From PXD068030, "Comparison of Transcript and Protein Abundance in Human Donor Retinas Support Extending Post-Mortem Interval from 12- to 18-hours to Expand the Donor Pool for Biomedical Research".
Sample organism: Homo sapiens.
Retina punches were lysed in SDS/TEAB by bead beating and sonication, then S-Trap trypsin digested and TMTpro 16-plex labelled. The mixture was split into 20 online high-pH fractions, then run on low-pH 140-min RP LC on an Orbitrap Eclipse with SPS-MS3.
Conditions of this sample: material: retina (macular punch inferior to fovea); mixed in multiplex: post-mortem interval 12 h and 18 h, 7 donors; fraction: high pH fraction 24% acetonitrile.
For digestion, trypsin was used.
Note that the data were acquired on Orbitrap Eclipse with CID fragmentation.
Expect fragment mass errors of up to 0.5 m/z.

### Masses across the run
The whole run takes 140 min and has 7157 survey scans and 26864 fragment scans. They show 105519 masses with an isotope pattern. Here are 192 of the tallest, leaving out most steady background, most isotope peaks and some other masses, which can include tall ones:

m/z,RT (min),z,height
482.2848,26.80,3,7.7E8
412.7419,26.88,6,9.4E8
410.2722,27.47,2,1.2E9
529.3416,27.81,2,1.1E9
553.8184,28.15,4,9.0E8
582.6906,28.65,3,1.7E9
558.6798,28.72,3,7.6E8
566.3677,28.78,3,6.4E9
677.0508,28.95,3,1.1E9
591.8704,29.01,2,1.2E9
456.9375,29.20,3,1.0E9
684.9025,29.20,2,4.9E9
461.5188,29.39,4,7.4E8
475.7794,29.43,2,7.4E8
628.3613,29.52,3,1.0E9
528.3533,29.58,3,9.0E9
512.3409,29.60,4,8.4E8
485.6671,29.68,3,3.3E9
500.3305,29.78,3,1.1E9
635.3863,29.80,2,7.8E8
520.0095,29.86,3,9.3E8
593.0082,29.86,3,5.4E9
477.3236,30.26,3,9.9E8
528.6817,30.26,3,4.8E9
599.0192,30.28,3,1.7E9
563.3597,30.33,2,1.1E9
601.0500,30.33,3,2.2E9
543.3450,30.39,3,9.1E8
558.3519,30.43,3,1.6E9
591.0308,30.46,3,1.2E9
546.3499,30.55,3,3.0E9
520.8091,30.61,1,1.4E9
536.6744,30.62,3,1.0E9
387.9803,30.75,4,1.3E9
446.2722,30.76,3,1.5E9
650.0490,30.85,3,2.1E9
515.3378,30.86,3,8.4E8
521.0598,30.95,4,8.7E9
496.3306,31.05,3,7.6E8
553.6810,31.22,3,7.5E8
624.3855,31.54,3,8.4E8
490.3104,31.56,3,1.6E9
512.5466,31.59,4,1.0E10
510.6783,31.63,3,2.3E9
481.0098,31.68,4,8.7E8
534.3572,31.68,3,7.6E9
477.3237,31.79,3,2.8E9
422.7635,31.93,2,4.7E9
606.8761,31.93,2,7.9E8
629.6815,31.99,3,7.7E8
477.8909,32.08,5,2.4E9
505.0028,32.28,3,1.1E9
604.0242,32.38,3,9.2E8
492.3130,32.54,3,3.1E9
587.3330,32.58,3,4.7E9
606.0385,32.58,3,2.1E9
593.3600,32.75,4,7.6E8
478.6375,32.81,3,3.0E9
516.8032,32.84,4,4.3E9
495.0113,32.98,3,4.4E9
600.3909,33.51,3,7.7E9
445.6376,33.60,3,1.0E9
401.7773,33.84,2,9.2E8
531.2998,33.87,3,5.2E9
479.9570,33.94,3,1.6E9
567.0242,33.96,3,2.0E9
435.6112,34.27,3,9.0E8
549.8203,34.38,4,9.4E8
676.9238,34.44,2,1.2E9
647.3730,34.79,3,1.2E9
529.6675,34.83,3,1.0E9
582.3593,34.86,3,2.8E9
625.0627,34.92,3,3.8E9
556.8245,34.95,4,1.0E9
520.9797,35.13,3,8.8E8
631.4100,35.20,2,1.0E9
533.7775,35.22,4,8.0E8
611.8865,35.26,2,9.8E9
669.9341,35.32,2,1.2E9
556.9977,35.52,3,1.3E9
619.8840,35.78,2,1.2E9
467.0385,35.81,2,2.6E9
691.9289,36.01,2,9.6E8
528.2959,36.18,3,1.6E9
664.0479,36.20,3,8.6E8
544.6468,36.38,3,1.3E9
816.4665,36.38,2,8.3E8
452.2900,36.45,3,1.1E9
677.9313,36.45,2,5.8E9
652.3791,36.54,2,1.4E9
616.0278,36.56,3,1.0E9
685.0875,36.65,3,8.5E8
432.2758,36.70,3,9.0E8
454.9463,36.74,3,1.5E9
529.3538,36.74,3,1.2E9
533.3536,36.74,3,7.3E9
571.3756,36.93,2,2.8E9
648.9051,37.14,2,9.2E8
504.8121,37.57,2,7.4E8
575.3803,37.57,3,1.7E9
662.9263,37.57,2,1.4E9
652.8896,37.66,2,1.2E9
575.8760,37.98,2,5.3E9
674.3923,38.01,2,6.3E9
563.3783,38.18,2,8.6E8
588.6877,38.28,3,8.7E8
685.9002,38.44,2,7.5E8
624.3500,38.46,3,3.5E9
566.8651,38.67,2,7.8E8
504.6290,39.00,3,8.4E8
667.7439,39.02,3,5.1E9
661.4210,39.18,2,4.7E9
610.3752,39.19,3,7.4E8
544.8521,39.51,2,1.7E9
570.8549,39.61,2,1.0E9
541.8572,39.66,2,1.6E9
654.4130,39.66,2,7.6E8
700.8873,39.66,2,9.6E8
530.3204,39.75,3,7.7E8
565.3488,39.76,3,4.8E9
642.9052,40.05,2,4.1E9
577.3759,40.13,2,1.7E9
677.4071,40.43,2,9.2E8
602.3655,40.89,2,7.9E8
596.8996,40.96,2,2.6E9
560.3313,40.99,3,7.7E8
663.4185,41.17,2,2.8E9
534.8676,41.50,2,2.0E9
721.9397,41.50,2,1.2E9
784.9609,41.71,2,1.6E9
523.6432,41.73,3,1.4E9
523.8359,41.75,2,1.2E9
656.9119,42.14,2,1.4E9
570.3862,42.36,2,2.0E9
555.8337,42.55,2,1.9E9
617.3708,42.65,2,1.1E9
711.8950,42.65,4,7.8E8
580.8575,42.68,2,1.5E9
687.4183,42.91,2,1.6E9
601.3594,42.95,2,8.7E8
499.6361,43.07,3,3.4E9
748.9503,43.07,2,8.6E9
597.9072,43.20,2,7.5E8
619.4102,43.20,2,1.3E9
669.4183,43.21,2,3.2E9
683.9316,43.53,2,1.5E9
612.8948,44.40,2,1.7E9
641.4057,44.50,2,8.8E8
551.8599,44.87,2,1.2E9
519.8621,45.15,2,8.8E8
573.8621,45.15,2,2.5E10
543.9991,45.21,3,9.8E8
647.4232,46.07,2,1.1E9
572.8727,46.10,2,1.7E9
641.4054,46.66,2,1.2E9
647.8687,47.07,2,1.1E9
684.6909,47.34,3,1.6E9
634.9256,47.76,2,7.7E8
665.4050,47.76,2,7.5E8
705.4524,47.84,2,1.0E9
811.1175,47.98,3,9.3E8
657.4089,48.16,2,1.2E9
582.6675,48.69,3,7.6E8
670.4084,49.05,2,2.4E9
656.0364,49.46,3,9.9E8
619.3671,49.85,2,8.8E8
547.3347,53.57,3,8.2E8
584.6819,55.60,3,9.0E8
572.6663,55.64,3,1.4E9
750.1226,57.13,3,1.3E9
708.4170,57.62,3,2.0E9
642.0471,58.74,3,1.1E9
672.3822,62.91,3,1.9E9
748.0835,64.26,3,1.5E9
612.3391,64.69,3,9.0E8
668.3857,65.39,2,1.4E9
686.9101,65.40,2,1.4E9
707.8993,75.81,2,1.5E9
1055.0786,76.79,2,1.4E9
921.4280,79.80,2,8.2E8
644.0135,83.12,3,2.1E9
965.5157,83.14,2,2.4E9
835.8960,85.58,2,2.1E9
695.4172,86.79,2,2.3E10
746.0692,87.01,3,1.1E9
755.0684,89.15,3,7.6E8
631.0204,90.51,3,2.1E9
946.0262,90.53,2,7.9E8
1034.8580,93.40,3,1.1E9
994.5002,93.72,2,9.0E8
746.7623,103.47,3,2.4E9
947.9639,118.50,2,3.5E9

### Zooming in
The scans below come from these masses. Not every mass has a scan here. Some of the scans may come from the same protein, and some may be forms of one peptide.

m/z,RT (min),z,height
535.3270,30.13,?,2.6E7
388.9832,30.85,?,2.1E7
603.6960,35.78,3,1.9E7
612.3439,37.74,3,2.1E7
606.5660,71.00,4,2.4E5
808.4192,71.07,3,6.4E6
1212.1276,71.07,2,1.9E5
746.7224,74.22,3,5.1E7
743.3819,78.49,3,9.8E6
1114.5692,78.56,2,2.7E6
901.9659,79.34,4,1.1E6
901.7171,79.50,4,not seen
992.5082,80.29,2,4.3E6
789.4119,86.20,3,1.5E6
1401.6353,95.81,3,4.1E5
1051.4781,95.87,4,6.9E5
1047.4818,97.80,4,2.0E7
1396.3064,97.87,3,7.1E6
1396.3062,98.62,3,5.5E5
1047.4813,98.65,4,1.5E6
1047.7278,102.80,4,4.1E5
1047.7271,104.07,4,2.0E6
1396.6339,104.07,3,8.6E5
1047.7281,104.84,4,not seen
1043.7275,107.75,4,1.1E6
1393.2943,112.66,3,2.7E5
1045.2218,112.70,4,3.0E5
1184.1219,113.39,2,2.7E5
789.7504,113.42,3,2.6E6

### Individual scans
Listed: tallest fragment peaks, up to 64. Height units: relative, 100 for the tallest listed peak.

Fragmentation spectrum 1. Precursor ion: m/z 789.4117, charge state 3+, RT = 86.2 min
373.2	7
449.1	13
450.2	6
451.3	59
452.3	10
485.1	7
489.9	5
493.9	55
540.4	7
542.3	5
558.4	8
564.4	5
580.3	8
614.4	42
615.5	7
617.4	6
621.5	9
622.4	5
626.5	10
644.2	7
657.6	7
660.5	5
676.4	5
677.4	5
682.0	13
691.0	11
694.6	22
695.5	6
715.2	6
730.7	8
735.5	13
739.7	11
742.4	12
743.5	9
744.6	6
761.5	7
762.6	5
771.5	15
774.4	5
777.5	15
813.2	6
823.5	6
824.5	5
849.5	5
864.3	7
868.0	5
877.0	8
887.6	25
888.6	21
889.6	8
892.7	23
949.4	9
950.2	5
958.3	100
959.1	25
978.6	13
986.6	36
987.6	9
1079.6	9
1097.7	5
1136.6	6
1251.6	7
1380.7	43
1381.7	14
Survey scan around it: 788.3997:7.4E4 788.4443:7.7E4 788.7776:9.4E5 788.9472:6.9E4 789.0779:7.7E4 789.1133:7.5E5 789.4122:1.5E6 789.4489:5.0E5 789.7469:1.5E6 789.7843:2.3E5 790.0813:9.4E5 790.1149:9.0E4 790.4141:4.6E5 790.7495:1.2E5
Matched peaks: {"y1": 451.3, "y1 isotope": 452.3, "y5^2": 493.9, "b7^2": 540.4, "y6^2": 558.4, "y2": 614.4, "y2 isotope": 615.5, "b9-H2O^2": 617.4, "b9^2": 626.5, "b10-H2O^2": 682.0, "b10^2": 691.0, "b4": 735.5, "b11^2": 739.7, "y3": 742.4, "b5": 849.5, "b13-H2O^2": 868.0, "b13^2": 877.0, "b14^2": 958.3, "b6": 978.6, "y5": 986.6, "y5 isotope": 987.6, "b7": 1079.6, "y6-H2O": 1097.7, "b8": 1136.6, "b9": 1251.6, "b10": 1380.7, "b10 isotope": 1381.7}
Peptide: [TMTpro]-TCLLNETGDEPFQYK[TMTpro] (confidence 0.99)

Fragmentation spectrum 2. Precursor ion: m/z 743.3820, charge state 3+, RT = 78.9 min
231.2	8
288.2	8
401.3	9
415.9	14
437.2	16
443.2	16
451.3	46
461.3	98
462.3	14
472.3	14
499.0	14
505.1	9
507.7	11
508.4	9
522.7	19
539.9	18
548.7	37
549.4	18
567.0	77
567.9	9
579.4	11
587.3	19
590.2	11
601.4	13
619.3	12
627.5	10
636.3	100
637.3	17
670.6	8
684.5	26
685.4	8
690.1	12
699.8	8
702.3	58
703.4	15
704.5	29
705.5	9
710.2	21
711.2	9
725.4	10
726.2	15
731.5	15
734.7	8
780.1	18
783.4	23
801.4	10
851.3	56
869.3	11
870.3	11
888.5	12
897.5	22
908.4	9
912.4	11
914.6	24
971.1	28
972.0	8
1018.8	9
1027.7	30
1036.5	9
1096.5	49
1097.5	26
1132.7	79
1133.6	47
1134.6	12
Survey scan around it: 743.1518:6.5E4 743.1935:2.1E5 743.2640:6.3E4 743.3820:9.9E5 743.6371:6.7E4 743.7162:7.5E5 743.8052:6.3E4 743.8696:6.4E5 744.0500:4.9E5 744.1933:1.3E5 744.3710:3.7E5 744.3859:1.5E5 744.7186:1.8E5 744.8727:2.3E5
Matched peaks: {"b1^2": 231.2, "y2": 288.2, "y3": 401.3, "b5^2": 415.9, "b1": 461.3, "b1 isotope": 462.3, "y4": 472.3, "b7^2": 548.7, "y10^2": 567.0, "y5": 601.4, "b3-H2O": 627.5, "y6-H2O": 684.5, "y6-H2O isotope": 685.4, "y12^2": 699.8, "y6": 702.3, "y6 isotope": 703.4, "y7-H2O or y14-H2O^2": 783.4, "y7": 801.4, "y8": 888.5, "b14^2": 914.6, "b15^2": 971.1, "b16^2": 1027.7, "b7": 1096.5, "b7 isotope": 1097.5, "y10": 1132.7, "y10 isotope": 1133.6}
Peptide: [TMTpro]-RPSANC[Trioxidation]DPFSVTEALIR (confidence 0.85); or other (confidence 0.15)

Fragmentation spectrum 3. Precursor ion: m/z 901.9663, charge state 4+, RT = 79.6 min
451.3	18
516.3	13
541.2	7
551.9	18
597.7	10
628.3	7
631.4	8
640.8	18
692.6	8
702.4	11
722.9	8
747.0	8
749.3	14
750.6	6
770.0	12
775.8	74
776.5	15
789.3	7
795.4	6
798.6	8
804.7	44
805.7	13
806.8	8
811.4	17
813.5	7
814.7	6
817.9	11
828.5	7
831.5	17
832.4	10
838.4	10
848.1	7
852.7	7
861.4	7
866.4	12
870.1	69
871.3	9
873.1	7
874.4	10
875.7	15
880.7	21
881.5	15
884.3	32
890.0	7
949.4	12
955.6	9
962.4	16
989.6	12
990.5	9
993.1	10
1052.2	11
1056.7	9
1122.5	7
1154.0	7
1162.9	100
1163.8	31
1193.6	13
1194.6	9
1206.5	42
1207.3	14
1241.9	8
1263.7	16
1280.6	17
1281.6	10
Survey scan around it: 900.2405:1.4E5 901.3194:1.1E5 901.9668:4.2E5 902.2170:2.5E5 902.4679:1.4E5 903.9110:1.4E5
Matched peaks: {"y1": 451.3, "b2": 631.4, "y6^2": 692.6, "b3": 702.4, "y15^3": 775.8, "y16^3": 804.7, "b4-H2O": 813.5, "b4": 831.5, "b4 isotope": 832.4, "y11^2": 949.4, "b5 or b14^2": 962.4, "y13^2": 1056.7, "b6": 1122.5, "y15^2": 1162.9, "b7": 1193.6, "b7 isotope": 1194.6, "y16^2": 1206.5, "y17^2": 1241.9, "b8": 1280.6, "b8 isotope": 1281.6}
Peptide: [TMTpro]-YYAEMC[Carbamidomethyl]ASPDQSDTALLEEELK[TMTpro]K[TMTpro] at M+1 (confidence 0.99)

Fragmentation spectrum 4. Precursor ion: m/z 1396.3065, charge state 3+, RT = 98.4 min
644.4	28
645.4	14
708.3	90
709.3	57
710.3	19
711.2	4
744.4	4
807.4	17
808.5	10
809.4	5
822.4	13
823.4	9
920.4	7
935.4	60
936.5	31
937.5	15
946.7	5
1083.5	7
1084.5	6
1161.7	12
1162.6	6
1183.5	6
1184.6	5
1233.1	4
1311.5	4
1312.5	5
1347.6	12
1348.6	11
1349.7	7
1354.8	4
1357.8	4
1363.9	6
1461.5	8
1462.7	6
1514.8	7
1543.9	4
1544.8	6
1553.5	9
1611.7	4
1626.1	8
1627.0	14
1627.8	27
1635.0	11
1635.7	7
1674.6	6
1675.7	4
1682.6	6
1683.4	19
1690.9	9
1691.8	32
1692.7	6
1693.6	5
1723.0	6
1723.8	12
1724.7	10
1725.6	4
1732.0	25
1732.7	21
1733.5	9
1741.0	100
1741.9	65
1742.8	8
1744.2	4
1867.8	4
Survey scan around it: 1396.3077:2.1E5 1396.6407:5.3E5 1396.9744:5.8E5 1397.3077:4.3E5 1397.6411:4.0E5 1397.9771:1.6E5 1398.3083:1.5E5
Matched peaks: {"y6": 708.3, "y7": 807.4, "y7 isotope": 808.5, "b4": 822.4, "y8": 920.4, "b5": 935.4, "b5 isotope": 936.5, "y9": 1083.5, "y9 isotope": 1084.5, "b7": 1161.7, "b7 isotope": 1162.6, "b18-H2O^2": 1183.5, "y11-NH3": 1312.5, "b8": 1347.6, "b8 isotope": 1348.6, "y25^2": 1363.9, "y29^2": 1627.0, "y30^2": 1683.4, "b27^2": 1690.9, "b11": 1723.8, "b11 isotope": 1724.7, "b13": 1867.8}
Peptide: [TMTpro]-C[Carbamidomethyl]VEELPEWNFDGSSTLQSEGSNSDMYLVPAAM[Oxidation]FR (confidence 0.90)

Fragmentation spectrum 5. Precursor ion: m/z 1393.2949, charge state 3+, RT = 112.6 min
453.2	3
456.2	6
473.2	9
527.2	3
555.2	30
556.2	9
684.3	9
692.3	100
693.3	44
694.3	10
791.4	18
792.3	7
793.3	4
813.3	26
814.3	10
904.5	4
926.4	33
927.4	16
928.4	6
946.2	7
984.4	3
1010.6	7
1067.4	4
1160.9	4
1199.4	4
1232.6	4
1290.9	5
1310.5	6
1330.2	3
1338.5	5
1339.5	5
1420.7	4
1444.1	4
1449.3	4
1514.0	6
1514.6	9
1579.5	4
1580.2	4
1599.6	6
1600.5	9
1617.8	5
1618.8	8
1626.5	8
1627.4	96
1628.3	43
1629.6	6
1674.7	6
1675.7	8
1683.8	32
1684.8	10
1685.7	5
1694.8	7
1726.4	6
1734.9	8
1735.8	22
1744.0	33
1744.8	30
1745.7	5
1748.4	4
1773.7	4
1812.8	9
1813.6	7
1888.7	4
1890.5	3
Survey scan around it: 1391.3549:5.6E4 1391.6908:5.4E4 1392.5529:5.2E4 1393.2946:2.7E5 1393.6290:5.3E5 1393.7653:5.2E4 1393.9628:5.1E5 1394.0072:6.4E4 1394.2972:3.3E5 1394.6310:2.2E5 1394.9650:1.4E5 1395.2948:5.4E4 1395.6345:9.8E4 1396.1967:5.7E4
Against scan 4, this peptide measures about 9.03 Da lighter. Moved by the same mass: scan 4's b4 to 813.3, b5 to 926.4, b8 to 1338.5.
Matched peaks: {"y3": 453.2, "b1": 456.2, "a2": 527.2, "b2": 555.2, "b2 isotope": 556.2, "b3": 684.3, "y6": 692.3, "y6 isotope": 693.3, "y7": 791.4, "y7 isotope": 792.3, "b4": 813.3, "b4 isotope": 814.3, "y8": 904.5, "b5": 926.4, "b5 isotope": 927.4, "y23^2": 1232.6, "b8": 1338.5, "y26^2": 1420.7, "y15": 1674.7, "y15 isotope": 1675.7, "b28-H2O^2": 1734.9, "b28^2": 1744.0, "y32^2": 1812.8}
Peptide: [TMTpro]-C[Trioxidation]VEELPEWNFDGSSTLQSEGSNSDM[Oxidation]YLVPAAMFR (confidence 0.90)

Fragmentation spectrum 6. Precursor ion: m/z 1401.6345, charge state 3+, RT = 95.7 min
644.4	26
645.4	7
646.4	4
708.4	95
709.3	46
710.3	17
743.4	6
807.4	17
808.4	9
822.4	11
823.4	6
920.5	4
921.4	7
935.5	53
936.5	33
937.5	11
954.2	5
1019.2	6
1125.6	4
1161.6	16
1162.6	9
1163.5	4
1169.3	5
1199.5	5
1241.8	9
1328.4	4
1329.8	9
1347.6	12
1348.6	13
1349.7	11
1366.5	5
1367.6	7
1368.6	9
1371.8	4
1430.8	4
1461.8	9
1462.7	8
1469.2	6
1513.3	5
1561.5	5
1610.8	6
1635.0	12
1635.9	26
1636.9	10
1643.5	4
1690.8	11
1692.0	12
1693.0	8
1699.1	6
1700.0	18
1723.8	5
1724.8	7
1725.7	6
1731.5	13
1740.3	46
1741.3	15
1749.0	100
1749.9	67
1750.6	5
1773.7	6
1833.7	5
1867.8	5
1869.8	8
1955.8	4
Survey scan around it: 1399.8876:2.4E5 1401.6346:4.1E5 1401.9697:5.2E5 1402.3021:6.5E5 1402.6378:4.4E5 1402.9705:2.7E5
Against scan 4, the neutral mass is about 15.98 Da heavier. The peaks in common include that scan's b5, b7, b8, b11, b13, y6, y7 and y8. Moved by the same mass, divided by the ion's charge: scan 4's y25^2 to 1371.8, y29^2 to 1635.0.
Matched peaks: {"y6": 708.4, "y6 isotope": 709.3, "y7": 807.4, "y7 isotope": 808.4, "b4": 822.4, "b4 isotope": 823.4, "y8": 920.5, "b5": 935.5, "b5 isotope": 936.5, "y17^2": 954.2, "b7": 1161.6, "b7 isotope": 1162.6, "b8": 1347.6, "y25^2": 1371.8, "b9": 1461.8, "b9 isotope": 1462.7, "y29^2": 1635.0, "y15": 1690.8, "y15 isotope": 1692.0, "b11": 1723.8, "b13": 1867.8, "y33^2": 1869.8}
Peptide: [TMTpro]-C[Carbamidomethyl]VEELPEWNFDGSSTLQSEGSNSDM[Oxidation]YLVPAAM[Oxidation]FR (confidence 0.90)

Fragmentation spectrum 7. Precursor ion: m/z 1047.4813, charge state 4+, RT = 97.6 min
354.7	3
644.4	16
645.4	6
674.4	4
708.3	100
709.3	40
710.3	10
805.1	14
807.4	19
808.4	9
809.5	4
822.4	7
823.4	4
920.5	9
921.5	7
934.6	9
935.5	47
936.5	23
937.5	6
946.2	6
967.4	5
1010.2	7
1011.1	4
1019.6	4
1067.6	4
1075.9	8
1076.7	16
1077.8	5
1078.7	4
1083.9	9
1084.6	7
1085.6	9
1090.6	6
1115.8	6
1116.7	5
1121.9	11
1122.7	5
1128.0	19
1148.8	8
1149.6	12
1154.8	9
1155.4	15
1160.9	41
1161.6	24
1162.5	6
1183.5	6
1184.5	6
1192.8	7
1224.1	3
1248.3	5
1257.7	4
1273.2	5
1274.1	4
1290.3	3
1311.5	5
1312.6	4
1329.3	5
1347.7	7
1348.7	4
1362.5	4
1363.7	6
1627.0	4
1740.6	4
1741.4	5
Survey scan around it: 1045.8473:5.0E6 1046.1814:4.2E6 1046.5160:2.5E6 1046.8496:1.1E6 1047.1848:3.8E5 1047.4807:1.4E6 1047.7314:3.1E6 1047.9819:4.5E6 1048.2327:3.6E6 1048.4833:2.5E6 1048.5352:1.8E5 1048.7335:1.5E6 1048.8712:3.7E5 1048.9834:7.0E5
Same neutral mass as scan 4, at another charge. Recurring here: that scan's b5, b7, b8, y6, y7, y8, y25^2 and y29^2.
Matched peaks: {"y6^2": 354.7, "y6": 708.3, "y6 isotope": 709.3, "b10^2": 805.1, "y7": 807.4, "y7 isotope": 808.4, "b4": 822.4, "b4 isotope": 823.4, "y8": 920.5, "y8 isotope": 921.5, "b13^2": 934.6, "b5": 935.5, "b5 isotope": 936.5, "y17^2": 946.2, "y18^2": 1010.2, "y21^2": 1160.9, "b7": 1161.6, "b7 isotope": 1162.5, "b18-H2O^2": 1183.5, "b18^2": 1192.8, "y24^2": 1290.3, "y11-H2O": 1311.5, "b21^2": 1329.3, "b8": 1347.7, "b8 isotope": 1348.7, "y25^2": 1363.7, "y29^2": 1627.0}
Peptide: [TMTpro]-C[Carbamidomethyl]VEELPEWNFDGSSTLQSEGSNSDMYLVPAAM[Oxidation]FR (confidence 0.90)

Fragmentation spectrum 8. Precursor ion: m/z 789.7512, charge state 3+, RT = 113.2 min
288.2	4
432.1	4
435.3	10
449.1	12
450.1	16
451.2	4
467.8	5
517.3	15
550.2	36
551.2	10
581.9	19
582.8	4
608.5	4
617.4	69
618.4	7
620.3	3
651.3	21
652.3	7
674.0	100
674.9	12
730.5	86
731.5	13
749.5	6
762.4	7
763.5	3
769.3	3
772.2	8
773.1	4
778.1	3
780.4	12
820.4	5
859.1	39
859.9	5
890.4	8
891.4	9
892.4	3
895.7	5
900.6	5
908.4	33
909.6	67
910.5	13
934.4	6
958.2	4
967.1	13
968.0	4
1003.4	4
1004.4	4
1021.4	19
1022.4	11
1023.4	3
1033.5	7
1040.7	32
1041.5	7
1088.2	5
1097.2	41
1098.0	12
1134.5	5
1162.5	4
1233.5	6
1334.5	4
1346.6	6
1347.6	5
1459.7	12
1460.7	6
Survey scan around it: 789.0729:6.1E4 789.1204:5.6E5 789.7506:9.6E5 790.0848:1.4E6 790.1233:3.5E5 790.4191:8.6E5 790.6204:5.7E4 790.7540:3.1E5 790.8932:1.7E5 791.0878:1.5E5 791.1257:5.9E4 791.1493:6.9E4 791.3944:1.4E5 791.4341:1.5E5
Matched peaks: {"y2": 288.2, "y3": 435.3, "b7^2": 517.3, "y4": 550.2, "y4 isotope": 551.2, "b8^2": 581.9, "b9^2": 617.4, "b3": 620.3, "y5": 651.3, "y5 isotope": 652.3, "b10^2": 674.0, "b11^2": 730.5, "b4": 749.5, "y6-H2O": 762.4, "y6-H2O isotope": 763.5, "y6": 780.4, "b5": 820.4, "b13^2": 859.1, "y7-H2O": 890.4, "y7-NH3": 891.4, "y7-NH3 isotope": 892.4, "b14-H2O^2": 900.6, "y7": 908.4, "b14^2": 909.6, "b6": 934.4, "b15^2": 967.1, "y8-H2O": 1003.4, "y8-NH3": 1004.4, "y8": 1021.4, "y8 isotope": 1022.4, "b7": 1033.5, "b16^2": 1040.7, "b17^2": 1097.2, "b8": 1162.5, "b9": 1233.5, "y11": 1334.5, "b10": 1346.6, "b10 isotope": 1347.6, "b11": 1459.7, "b11 isotope": 1460.7}
Peptide: [TMTpro]-SDLEANVEALIQETDFLR (confidence 0.99)

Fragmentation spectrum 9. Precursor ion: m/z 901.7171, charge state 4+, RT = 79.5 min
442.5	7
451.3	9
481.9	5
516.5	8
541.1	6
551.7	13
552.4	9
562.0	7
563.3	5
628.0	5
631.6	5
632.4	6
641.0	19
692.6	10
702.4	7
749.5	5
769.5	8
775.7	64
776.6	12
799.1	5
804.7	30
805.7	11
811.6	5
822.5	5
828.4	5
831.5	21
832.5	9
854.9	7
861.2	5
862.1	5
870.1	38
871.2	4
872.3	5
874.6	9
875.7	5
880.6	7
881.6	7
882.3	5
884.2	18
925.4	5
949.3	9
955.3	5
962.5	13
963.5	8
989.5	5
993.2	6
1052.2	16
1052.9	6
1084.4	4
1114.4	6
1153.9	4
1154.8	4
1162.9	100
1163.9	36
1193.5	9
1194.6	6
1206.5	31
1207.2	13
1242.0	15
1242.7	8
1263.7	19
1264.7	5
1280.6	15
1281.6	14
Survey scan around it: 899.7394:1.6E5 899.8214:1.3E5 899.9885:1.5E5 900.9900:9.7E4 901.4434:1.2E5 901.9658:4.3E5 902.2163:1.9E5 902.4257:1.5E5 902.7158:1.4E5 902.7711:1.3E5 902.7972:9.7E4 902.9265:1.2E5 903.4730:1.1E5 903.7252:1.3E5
Matched peaks: {"y1": 451.3, "b2": 631.6, "b8^2": 641.0, "y6^2": 692.6, "b3": 702.4, "y15^3": 775.7, "y16^3": 804.7, "b4": 831.5, "b4 isotope": 832.5, "y11^2": 949.3, "b5 or b14^2": 962.5, "y14^2": 1114.4, "y15^2": 1162.9, "b7": 1193.5, "b7 isotope": 1194.6, "y16^2": 1206.5, "y17^2": 1242.0, "b8": 1280.6, "b8 isotope": 1281.6}
Peptide: [TMTpro]-YYAEMC[Carbamidomethyl]ASPDQSDTALLEEELK[TMTpro]K[TMTpro] (confidence 0.99)

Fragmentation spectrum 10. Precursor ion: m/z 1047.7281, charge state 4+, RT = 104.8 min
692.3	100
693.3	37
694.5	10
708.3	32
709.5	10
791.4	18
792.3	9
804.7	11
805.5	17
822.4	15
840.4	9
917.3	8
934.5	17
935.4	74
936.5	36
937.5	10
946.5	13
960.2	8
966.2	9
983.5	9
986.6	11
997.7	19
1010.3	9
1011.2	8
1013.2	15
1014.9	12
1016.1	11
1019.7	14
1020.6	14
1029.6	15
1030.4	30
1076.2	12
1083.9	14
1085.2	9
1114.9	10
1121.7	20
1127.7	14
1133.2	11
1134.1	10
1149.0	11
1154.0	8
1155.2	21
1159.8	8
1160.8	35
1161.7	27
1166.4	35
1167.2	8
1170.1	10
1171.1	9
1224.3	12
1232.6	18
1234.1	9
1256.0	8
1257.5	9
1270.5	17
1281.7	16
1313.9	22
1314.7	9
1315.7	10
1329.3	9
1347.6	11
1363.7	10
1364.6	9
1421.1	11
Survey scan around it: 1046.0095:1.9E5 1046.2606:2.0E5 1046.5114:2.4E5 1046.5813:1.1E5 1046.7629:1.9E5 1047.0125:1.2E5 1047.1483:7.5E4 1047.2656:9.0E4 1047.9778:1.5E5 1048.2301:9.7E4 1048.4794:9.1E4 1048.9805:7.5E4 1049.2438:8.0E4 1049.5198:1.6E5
Matched peaks: {"y6": 692.3, "y7": 791.4, "y7 isotope": 792.3, "b4": 822.4, "b5": 935.4, "b5 isotope": 936.5, "y17^2": 946.5, "b17^2": 1149.0, "y21^2": 1160.8, "b21^2": 1329.3, "b8": 1347.6, "y26^2 or b23-H2O^2": 1421.1}
Peptide: [TMTpro]-C[Carbamidomethyl]VEELPEWNFDGSSTLQSEGSN[Deamidated]SDM[Oxidation]YLVPAAMFR (confidence 0.45); or [TMTpro]-C[Carbamidomethyl]VEELPEWN[Deamidated]FDGSSTLQSEGSNSDM[Oxidation]YLVPAAMFR (confidence 0.10); or [TMTpro]-C[Carbamidomethyl]VEELPEWNFDGSSTLQSEGSNSDM[Oxidation]YLVPAAMFR at M+1 (confidence 0.05); or other (confidence 0.40)

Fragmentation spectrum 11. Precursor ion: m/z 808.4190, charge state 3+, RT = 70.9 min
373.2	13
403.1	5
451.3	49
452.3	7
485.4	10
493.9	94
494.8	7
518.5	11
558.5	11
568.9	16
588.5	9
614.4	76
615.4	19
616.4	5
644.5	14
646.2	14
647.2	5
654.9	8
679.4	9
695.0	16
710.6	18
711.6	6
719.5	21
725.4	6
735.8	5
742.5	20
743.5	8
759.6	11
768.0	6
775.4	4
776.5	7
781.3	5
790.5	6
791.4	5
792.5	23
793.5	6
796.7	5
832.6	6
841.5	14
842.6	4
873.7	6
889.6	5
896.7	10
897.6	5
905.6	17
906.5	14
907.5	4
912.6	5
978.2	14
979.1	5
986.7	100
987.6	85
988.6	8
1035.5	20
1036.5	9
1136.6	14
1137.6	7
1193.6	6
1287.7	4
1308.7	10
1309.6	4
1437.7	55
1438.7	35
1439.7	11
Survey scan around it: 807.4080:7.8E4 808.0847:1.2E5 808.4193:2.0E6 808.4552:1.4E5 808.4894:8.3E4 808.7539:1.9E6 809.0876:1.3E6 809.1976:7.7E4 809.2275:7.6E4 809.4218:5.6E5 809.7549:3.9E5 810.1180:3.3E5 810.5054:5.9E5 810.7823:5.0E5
Relative to scan 1, this peptide measures about 57.02 Da heavier. The peaks in common include scan 1's y1, y2, y3, y5, y5^2 and y6^2. Shifted by that mass, divided by the ion's charge: scan 1's b4 to 792.5, b6 to 1035.5, b7 to 1136.6, b7^2 to 568.9, b8 to 1193.6.
Matched peaks: {"y1": 451.3, "y1 isotope": 452.3, "y5^2": 493.9, "b6^2": 518.5, "y6^2": 558.5, "b7^2": 568.9, "b8-H2O^2": 588.5, "y2": 614.4, "y2 isotope": 615.4, "y8^2": 644.5, "b9^2": 654.9, "b3": 679.4, "y9^2": 695.0, "b10-H2O^2": 710.6, "b10^2": 719.5, "y3-NH3": 725.4, "y3": 742.5, "y3 isotope": 743.5, "y10^2": 759.6, "b11^2": 768.0, "b4": 792.5, "b4 isotope": 793.5, "b12^2": 841.5, "b13-H2O^2": 896.7, "b13^2": 905.6, "b14-H2O^2": 978.2, "y5": 986.7, "b6": 1035.5, "b6 isotope": 1036.5, "b7": 1136.6, "b7 isotope": 1137.6, "b8": 1193.6, "y8": 1287.7, "b9": 1308.7, "b9 isotope": 1309.6, "b10": 1437.7, "b10 isotope": 1438.7}
Peptide: [TMTpro]-TC[Carbamidomethyl]LLNETGDEPFQYK[TMTpro] (confidence 0.99)

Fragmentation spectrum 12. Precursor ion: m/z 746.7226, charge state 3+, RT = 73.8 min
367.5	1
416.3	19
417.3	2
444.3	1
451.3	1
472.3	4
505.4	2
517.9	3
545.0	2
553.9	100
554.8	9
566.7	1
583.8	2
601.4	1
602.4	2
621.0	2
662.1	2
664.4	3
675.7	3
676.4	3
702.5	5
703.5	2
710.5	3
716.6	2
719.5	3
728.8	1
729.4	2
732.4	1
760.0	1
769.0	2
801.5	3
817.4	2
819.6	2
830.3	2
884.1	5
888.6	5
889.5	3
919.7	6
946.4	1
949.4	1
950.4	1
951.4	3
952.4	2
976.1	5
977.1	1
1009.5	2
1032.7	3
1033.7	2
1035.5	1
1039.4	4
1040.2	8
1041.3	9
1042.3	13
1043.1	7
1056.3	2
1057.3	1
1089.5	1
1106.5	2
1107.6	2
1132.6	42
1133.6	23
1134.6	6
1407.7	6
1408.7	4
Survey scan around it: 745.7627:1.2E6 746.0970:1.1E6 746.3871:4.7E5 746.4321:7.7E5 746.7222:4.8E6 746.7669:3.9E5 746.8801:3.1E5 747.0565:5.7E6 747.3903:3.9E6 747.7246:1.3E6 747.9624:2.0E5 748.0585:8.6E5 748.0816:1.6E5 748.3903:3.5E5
Compared with scan 2, this peptide measures about 10.02 Da heavier. Shared peaks include that scan's b5^2, y4, y6, y7, y8 and y10. Shifted by that mass, divided by the ion's charge: that scan's b7 to 1106.5, b7^2 to 553.9, b14^2 to 919.7, b15^2 to 976.1, b16^2 to 1032.7.
Matched peaks: {"b5^2": 416.3, "y4": 472.3, "b7^2": 553.9, "b8^2": 602.4, "y6": 702.5, "y6 isotope": 703.5, "b10^2": 719.5, "y7": 801.5, "b13^2": 884.1, "y8": 888.6, "b14^2": 919.7, "b15^2": 976.1, "b16^2": 1032.7, "y9": 1035.5, "b7": 1106.5, "b7 isotope": 1107.6, "y10": 1132.6, "y10 isotope": 1133.6, "y12": 1407.7, "y12 isotope": 1408.7}
Peptide: [TMTpro]-RPSAN[Deamidated]C[Carbamidomethyl]DPFSVTEALIR (confidence 0.98)

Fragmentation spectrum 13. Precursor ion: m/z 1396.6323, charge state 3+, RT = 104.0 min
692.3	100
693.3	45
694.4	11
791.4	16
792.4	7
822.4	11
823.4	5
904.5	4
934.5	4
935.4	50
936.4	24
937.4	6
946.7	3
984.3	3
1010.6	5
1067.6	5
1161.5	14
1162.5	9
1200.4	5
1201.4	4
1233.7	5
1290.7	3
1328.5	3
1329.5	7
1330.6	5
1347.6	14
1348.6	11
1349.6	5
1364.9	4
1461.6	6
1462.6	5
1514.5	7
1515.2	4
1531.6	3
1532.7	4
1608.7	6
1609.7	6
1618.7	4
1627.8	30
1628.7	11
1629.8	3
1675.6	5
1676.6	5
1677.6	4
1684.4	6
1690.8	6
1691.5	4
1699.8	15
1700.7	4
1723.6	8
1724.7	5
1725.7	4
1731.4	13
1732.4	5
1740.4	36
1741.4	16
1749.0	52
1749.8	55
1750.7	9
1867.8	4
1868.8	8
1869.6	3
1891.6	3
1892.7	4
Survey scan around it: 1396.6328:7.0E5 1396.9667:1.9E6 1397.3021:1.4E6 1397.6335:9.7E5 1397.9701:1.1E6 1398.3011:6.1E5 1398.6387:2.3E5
Against scan 4, this peptide measures about 0.98 Da heavier. The peaks in common include that scan's b4, b5, b8, b11 and b13.
Matched peaks: {"y6": 692.3, "y7": 791.4, "y7 isotope": 792.4, "b4": 822.4, "b4 isotope": 823.4, "y8": 904.5, "b5": 935.4, "b5 isotope": 936.4, "y18^2": 1010.6, "y9": 1067.6, "b7 or y21^2": 1161.5, "y24^2": 1290.7, "b8": 1347.6, "b8 isotope": 1348.6, "b9": 1461.6, "b9 isotope": 1462.6, "y13": 1531.6, "y13 isotope": 1532.7, "b10": 1608.7, "b10 isotope": 1609.7, "y14": 1618.7, "y15": 1675.6, "y15 isotope": 1676.6, "b11": 1723.6, "b11 isotope": 1724.7, "b28^2": 1749.0, "b13": 1867.8, "b31^2": 1868.8}
Peptide: [TMTpro]-C[Carbamidomethyl]VEELPEWNFDGSSTLQSEGSN[Deamidated]SDM[Oxidation]YLVPAAMFR (confidence 0.90)

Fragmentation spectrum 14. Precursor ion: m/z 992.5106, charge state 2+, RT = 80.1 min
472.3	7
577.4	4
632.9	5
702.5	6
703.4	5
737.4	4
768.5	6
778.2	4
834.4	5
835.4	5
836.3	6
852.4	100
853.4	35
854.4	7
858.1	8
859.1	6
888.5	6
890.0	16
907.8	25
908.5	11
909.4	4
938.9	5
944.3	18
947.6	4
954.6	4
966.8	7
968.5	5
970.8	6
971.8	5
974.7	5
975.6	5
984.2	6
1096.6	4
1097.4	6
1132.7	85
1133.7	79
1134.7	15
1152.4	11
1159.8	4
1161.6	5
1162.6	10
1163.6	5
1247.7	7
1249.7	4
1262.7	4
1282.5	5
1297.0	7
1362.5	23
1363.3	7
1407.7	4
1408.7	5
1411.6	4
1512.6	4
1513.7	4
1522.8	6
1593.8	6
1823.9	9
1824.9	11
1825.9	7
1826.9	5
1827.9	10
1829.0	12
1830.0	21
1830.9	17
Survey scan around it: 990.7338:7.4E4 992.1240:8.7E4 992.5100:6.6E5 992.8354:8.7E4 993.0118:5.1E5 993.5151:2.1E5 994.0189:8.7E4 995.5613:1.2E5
Compared with scan 2, the neutral mass is about 244.12 Da lighter. The peaks in common include that scan's y4, y6, y8 and y10. Moved by the same mass: scan 2's b7 to 852.4 (b5 here).
Matched peaks: {"y4": 472.3, "b3": 577.4, "y6": 702.5, "b4": 737.4, "b5-H2O": 834.4, "b5": 852.4, "b5 isotope": 853.4, "y8": 888.5, "b7": 1096.6, "y10": 1132.7, "y11": 1247.7, "b9": 1282.5, "y12": 1407.7, "b11": 1512.6, "b11 isotope": 1513.7}
Peptide: [TMTpro]-SANC[Carbamidomethyl]DPFSVTEALIR (confidence 0.90)

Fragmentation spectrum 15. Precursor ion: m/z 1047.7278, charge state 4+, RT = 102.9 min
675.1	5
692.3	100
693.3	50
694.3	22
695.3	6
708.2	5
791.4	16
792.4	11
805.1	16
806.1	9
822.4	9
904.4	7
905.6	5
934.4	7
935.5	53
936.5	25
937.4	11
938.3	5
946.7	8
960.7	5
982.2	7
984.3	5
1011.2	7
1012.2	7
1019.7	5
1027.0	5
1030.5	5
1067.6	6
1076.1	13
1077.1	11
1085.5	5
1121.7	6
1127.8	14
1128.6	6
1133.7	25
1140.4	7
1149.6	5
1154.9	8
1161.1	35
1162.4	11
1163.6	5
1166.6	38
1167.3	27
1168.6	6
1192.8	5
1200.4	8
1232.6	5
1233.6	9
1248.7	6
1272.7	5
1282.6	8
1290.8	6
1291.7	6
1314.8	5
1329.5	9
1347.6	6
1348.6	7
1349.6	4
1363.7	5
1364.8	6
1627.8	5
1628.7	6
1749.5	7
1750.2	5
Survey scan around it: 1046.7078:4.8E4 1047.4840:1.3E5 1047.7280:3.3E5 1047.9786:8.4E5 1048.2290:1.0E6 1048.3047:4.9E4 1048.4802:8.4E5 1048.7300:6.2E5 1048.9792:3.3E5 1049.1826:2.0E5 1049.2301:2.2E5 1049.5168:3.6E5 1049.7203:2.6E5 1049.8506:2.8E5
Matched peaks: {"y6": 692.3, "y7": 791.4, "b4": 822.4, "y8": 904.4, "y8 isotope": 905.6, "b5": 935.5, "b5 isotope": 936.5, "y9": 1067.6, "b17^2": 1149.6, "y23^2": 1232.6, "b19-H2O^2": 1248.7, "y11 or b21^2": 1329.5, "b8": 1347.6, "y25^2": 1363.7}
Peptide: [TMTpro]-C[Carbamidomethyl]VEELPEWN[Deamidated]FDGSSTLQSEGSNSDM[Oxidation]YLVPAAMFR (confidence 0.40); or [TMTpro]-C[Carbamidomethyl]VEELPEWNFDGSSTLQSEGSN[Deamidated]SDM[Oxidation]YLVPAAMFR (confidence 0.15); or [TMTpro]-C[Carbamidomethyl]VEELPEWNFDGSSTLQ[Deamidated]SEGSNSDM[Oxidation]YLVPAAMFR (confidence 0.05); or other (confidence 0.40)

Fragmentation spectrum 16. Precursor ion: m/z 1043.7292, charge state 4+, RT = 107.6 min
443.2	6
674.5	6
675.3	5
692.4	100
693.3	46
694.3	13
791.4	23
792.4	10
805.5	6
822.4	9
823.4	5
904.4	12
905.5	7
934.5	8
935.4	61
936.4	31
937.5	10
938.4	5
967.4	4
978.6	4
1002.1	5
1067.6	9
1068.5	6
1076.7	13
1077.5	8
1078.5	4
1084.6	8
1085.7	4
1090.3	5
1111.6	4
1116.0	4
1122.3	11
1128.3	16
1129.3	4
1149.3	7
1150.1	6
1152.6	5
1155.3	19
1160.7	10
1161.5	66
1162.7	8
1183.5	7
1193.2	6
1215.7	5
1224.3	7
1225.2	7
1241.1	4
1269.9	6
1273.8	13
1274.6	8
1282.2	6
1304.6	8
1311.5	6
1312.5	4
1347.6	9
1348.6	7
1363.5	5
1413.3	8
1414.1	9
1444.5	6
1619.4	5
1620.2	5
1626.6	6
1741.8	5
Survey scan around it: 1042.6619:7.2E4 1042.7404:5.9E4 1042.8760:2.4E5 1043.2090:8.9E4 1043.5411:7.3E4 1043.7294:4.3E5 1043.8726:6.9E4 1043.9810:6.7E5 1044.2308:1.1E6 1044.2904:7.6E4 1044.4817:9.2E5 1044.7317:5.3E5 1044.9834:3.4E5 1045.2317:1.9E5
Matched peaks: {"y6": 692.4, "y7": 791.4, "y7 isotope": 792.4, "b4": 822.4, "b4 isotope": 823.4, "y8": 904.4, "y8 isotope": 905.5, "b5": 935.4, "b5 isotope": 936.4, "y18^2": 1002.1, "y9": 1067.6, "y9 isotope": 1068.5, "y21^2": 1152.6, "b7": 1161.5, "b7 isotope": 1162.7, "b18^2": 1193.2, "y23-H2O^2": 1215.7, "y24^2": 1282.2, "b8": 1347.6, "b8 isotope": 1348.6, "y26^2": 1413.3, "y29^2": 1619.4}
Peptide: [TMTpro]-C[Carbamidomethyl]VEELPEWN[Deamidated]FDGSSTLQSEGSNSDMYLVPAAMFR (confidence 0.25); or [TMTpro]-C[Carbamidomethyl]VEELPEWNFDGSSTLQSEGSN[Deamidated]SDMYLVPAAMFR (confidence 0.10); or other (confidence 0.65)

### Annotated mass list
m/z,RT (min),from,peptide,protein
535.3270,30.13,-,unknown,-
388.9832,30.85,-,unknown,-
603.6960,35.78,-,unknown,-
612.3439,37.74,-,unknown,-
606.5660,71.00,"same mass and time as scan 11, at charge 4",[TMTpro]-TC[Carbamidomethyl]LLNETGDEPFQYK[TMTpro],GLUL
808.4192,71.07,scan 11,[TMTpro]-TC[Carbamidomethyl]LLNETGDEPFQYK[TMTpro],GLUL
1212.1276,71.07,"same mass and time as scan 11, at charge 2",[TMTpro]-TC[Carbamidomethyl]LLNETGDEPFQYK[TMTpro],GLUL
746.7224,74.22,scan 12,[TMTpro]-RPSAN[Deamidated]C[Carbamidomethyl]DPFSVTEALIR,GLUL
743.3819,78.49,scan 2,[TMTpro]-RPSANC[Trioxidation]DPFSVTEALIR,GLUL
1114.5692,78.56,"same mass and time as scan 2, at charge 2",[TMTpro]-RPSANC[Trioxidation]DPFSVTEALIR,GLUL
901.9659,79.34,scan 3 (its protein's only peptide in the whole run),[TMTpro]-YYAEMC[Carbamidomethyl]ASPDQSDTALLEEELK[TMTpro]K[TMTpro] at M+1,PGM2L1 (rests on one peptide)
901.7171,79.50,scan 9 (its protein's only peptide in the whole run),[TMTpro]-YYAEMC[Carbamidomethyl]ASPDQSDTALLEEELK[TMTpro]K[TMTpro],PGM2L1 (rests on one peptide)
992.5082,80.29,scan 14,[TMTpro]-SANC[Carbamidomethyl]DPFSVTEALIR,GLUL
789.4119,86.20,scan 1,[TMTpro]-TCLLNETGDEPFQYK[TMTpro],GLUL
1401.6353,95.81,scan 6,[TMTpro]-C[Carbamidomethyl]VEELPEWNFDGSSTLQSEGSNSDM[Oxidation]YLVPAAM[Oxidation]FR,GLUL
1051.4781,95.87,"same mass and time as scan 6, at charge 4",[TMTpro]-C[Carbamidomethyl]VEELPEWNFDGSSTLQSEGSNSDM[Oxidation]YLVPAAM[Oxidation]FR,GLUL
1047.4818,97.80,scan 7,[TMTpro]-C[Carbamidomethyl]VEELPEWNFDGSSTLQSEGSNSDMYLVPAAM[Oxidation]FR,GLUL
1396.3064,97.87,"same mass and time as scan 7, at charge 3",[TMTpro]-C[Carbamidomethyl]VEELPEWNFDGSSTLQSEGSNSDMYLVPAAM[Oxidation]FR,GLUL
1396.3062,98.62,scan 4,[TMTpro]-C[Carbamidomethyl]VEELPEWNFDGSSTLQSEGSNSDMYLVPAAM[Oxidation]FR,GLUL
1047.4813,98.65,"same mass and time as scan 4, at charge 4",[TMTpro]-C[Carbamidomethyl]VEELPEWNFDGSSTLQSEGSNSDMYLVPAAM[Oxidation]FR,GLUL
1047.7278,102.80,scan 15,[TMTpro]-C[Carbamidomethyl]VEELPEWN[Deamidated]FDGSSTLQSEGSNSDM[Oxidation]YLVPAAMFR (only a guess),"GLUL, if the peptide is right"
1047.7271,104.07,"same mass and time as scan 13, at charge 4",[TMTpro]-C[Carbamidomethyl]VEELPEWNFDGSSTLQSEGSN[Deamidated]SDM[Oxidation]YLVPAAMFR,GLUL
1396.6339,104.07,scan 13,[TMTpro]-C[Carbamidomethyl]VEELPEWNFDGSSTLQSEGSN[Deamidated]SDM[Oxidation]YLVPAAMFR,GLUL
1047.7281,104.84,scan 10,[TMTpro]-C[Carbamidomethyl]VEELPEWNFDGSSTLQSEGSN[Deamidated]SDM[Oxidation]YLVPAAMFR (only a guess),"GLUL, if the peptide is right"
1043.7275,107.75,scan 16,[TMTpro]-C[Carbamidomethyl]VEELPEWN[Deamidated]FDGSSTLQSEGSNSDMYLVPAAMFR (only a guess),"GLUL, if the peptide is right"
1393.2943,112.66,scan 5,[TMTpro]-C[Trioxidation]VEELPEWNFDGSSTLQSEGSNSDM[Oxidation]YLVPAAMFR,GLUL
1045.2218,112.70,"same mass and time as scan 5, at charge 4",[TMTpro]-C[Trioxidation]VEELPEWNFDGSSTLQSEGSNSDM[Oxidation]YLVPAAMFR,GLUL
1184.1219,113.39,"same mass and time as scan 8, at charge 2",[TMTpro]-SDLEANVEALIQETDFLR,-
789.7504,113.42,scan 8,[TMTpro]-SDLEANVEALIQETDFLR,-

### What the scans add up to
- Scans 1, 2, 4, 5, 6, 7, 11, 12, 13 and 14: 4 peptides of Glutamine synthetase (GLUL, P15104). These scans cover residues 53-86 and 341-372 of its 373 residues. Scans 10, 15 and 16 may belong here too.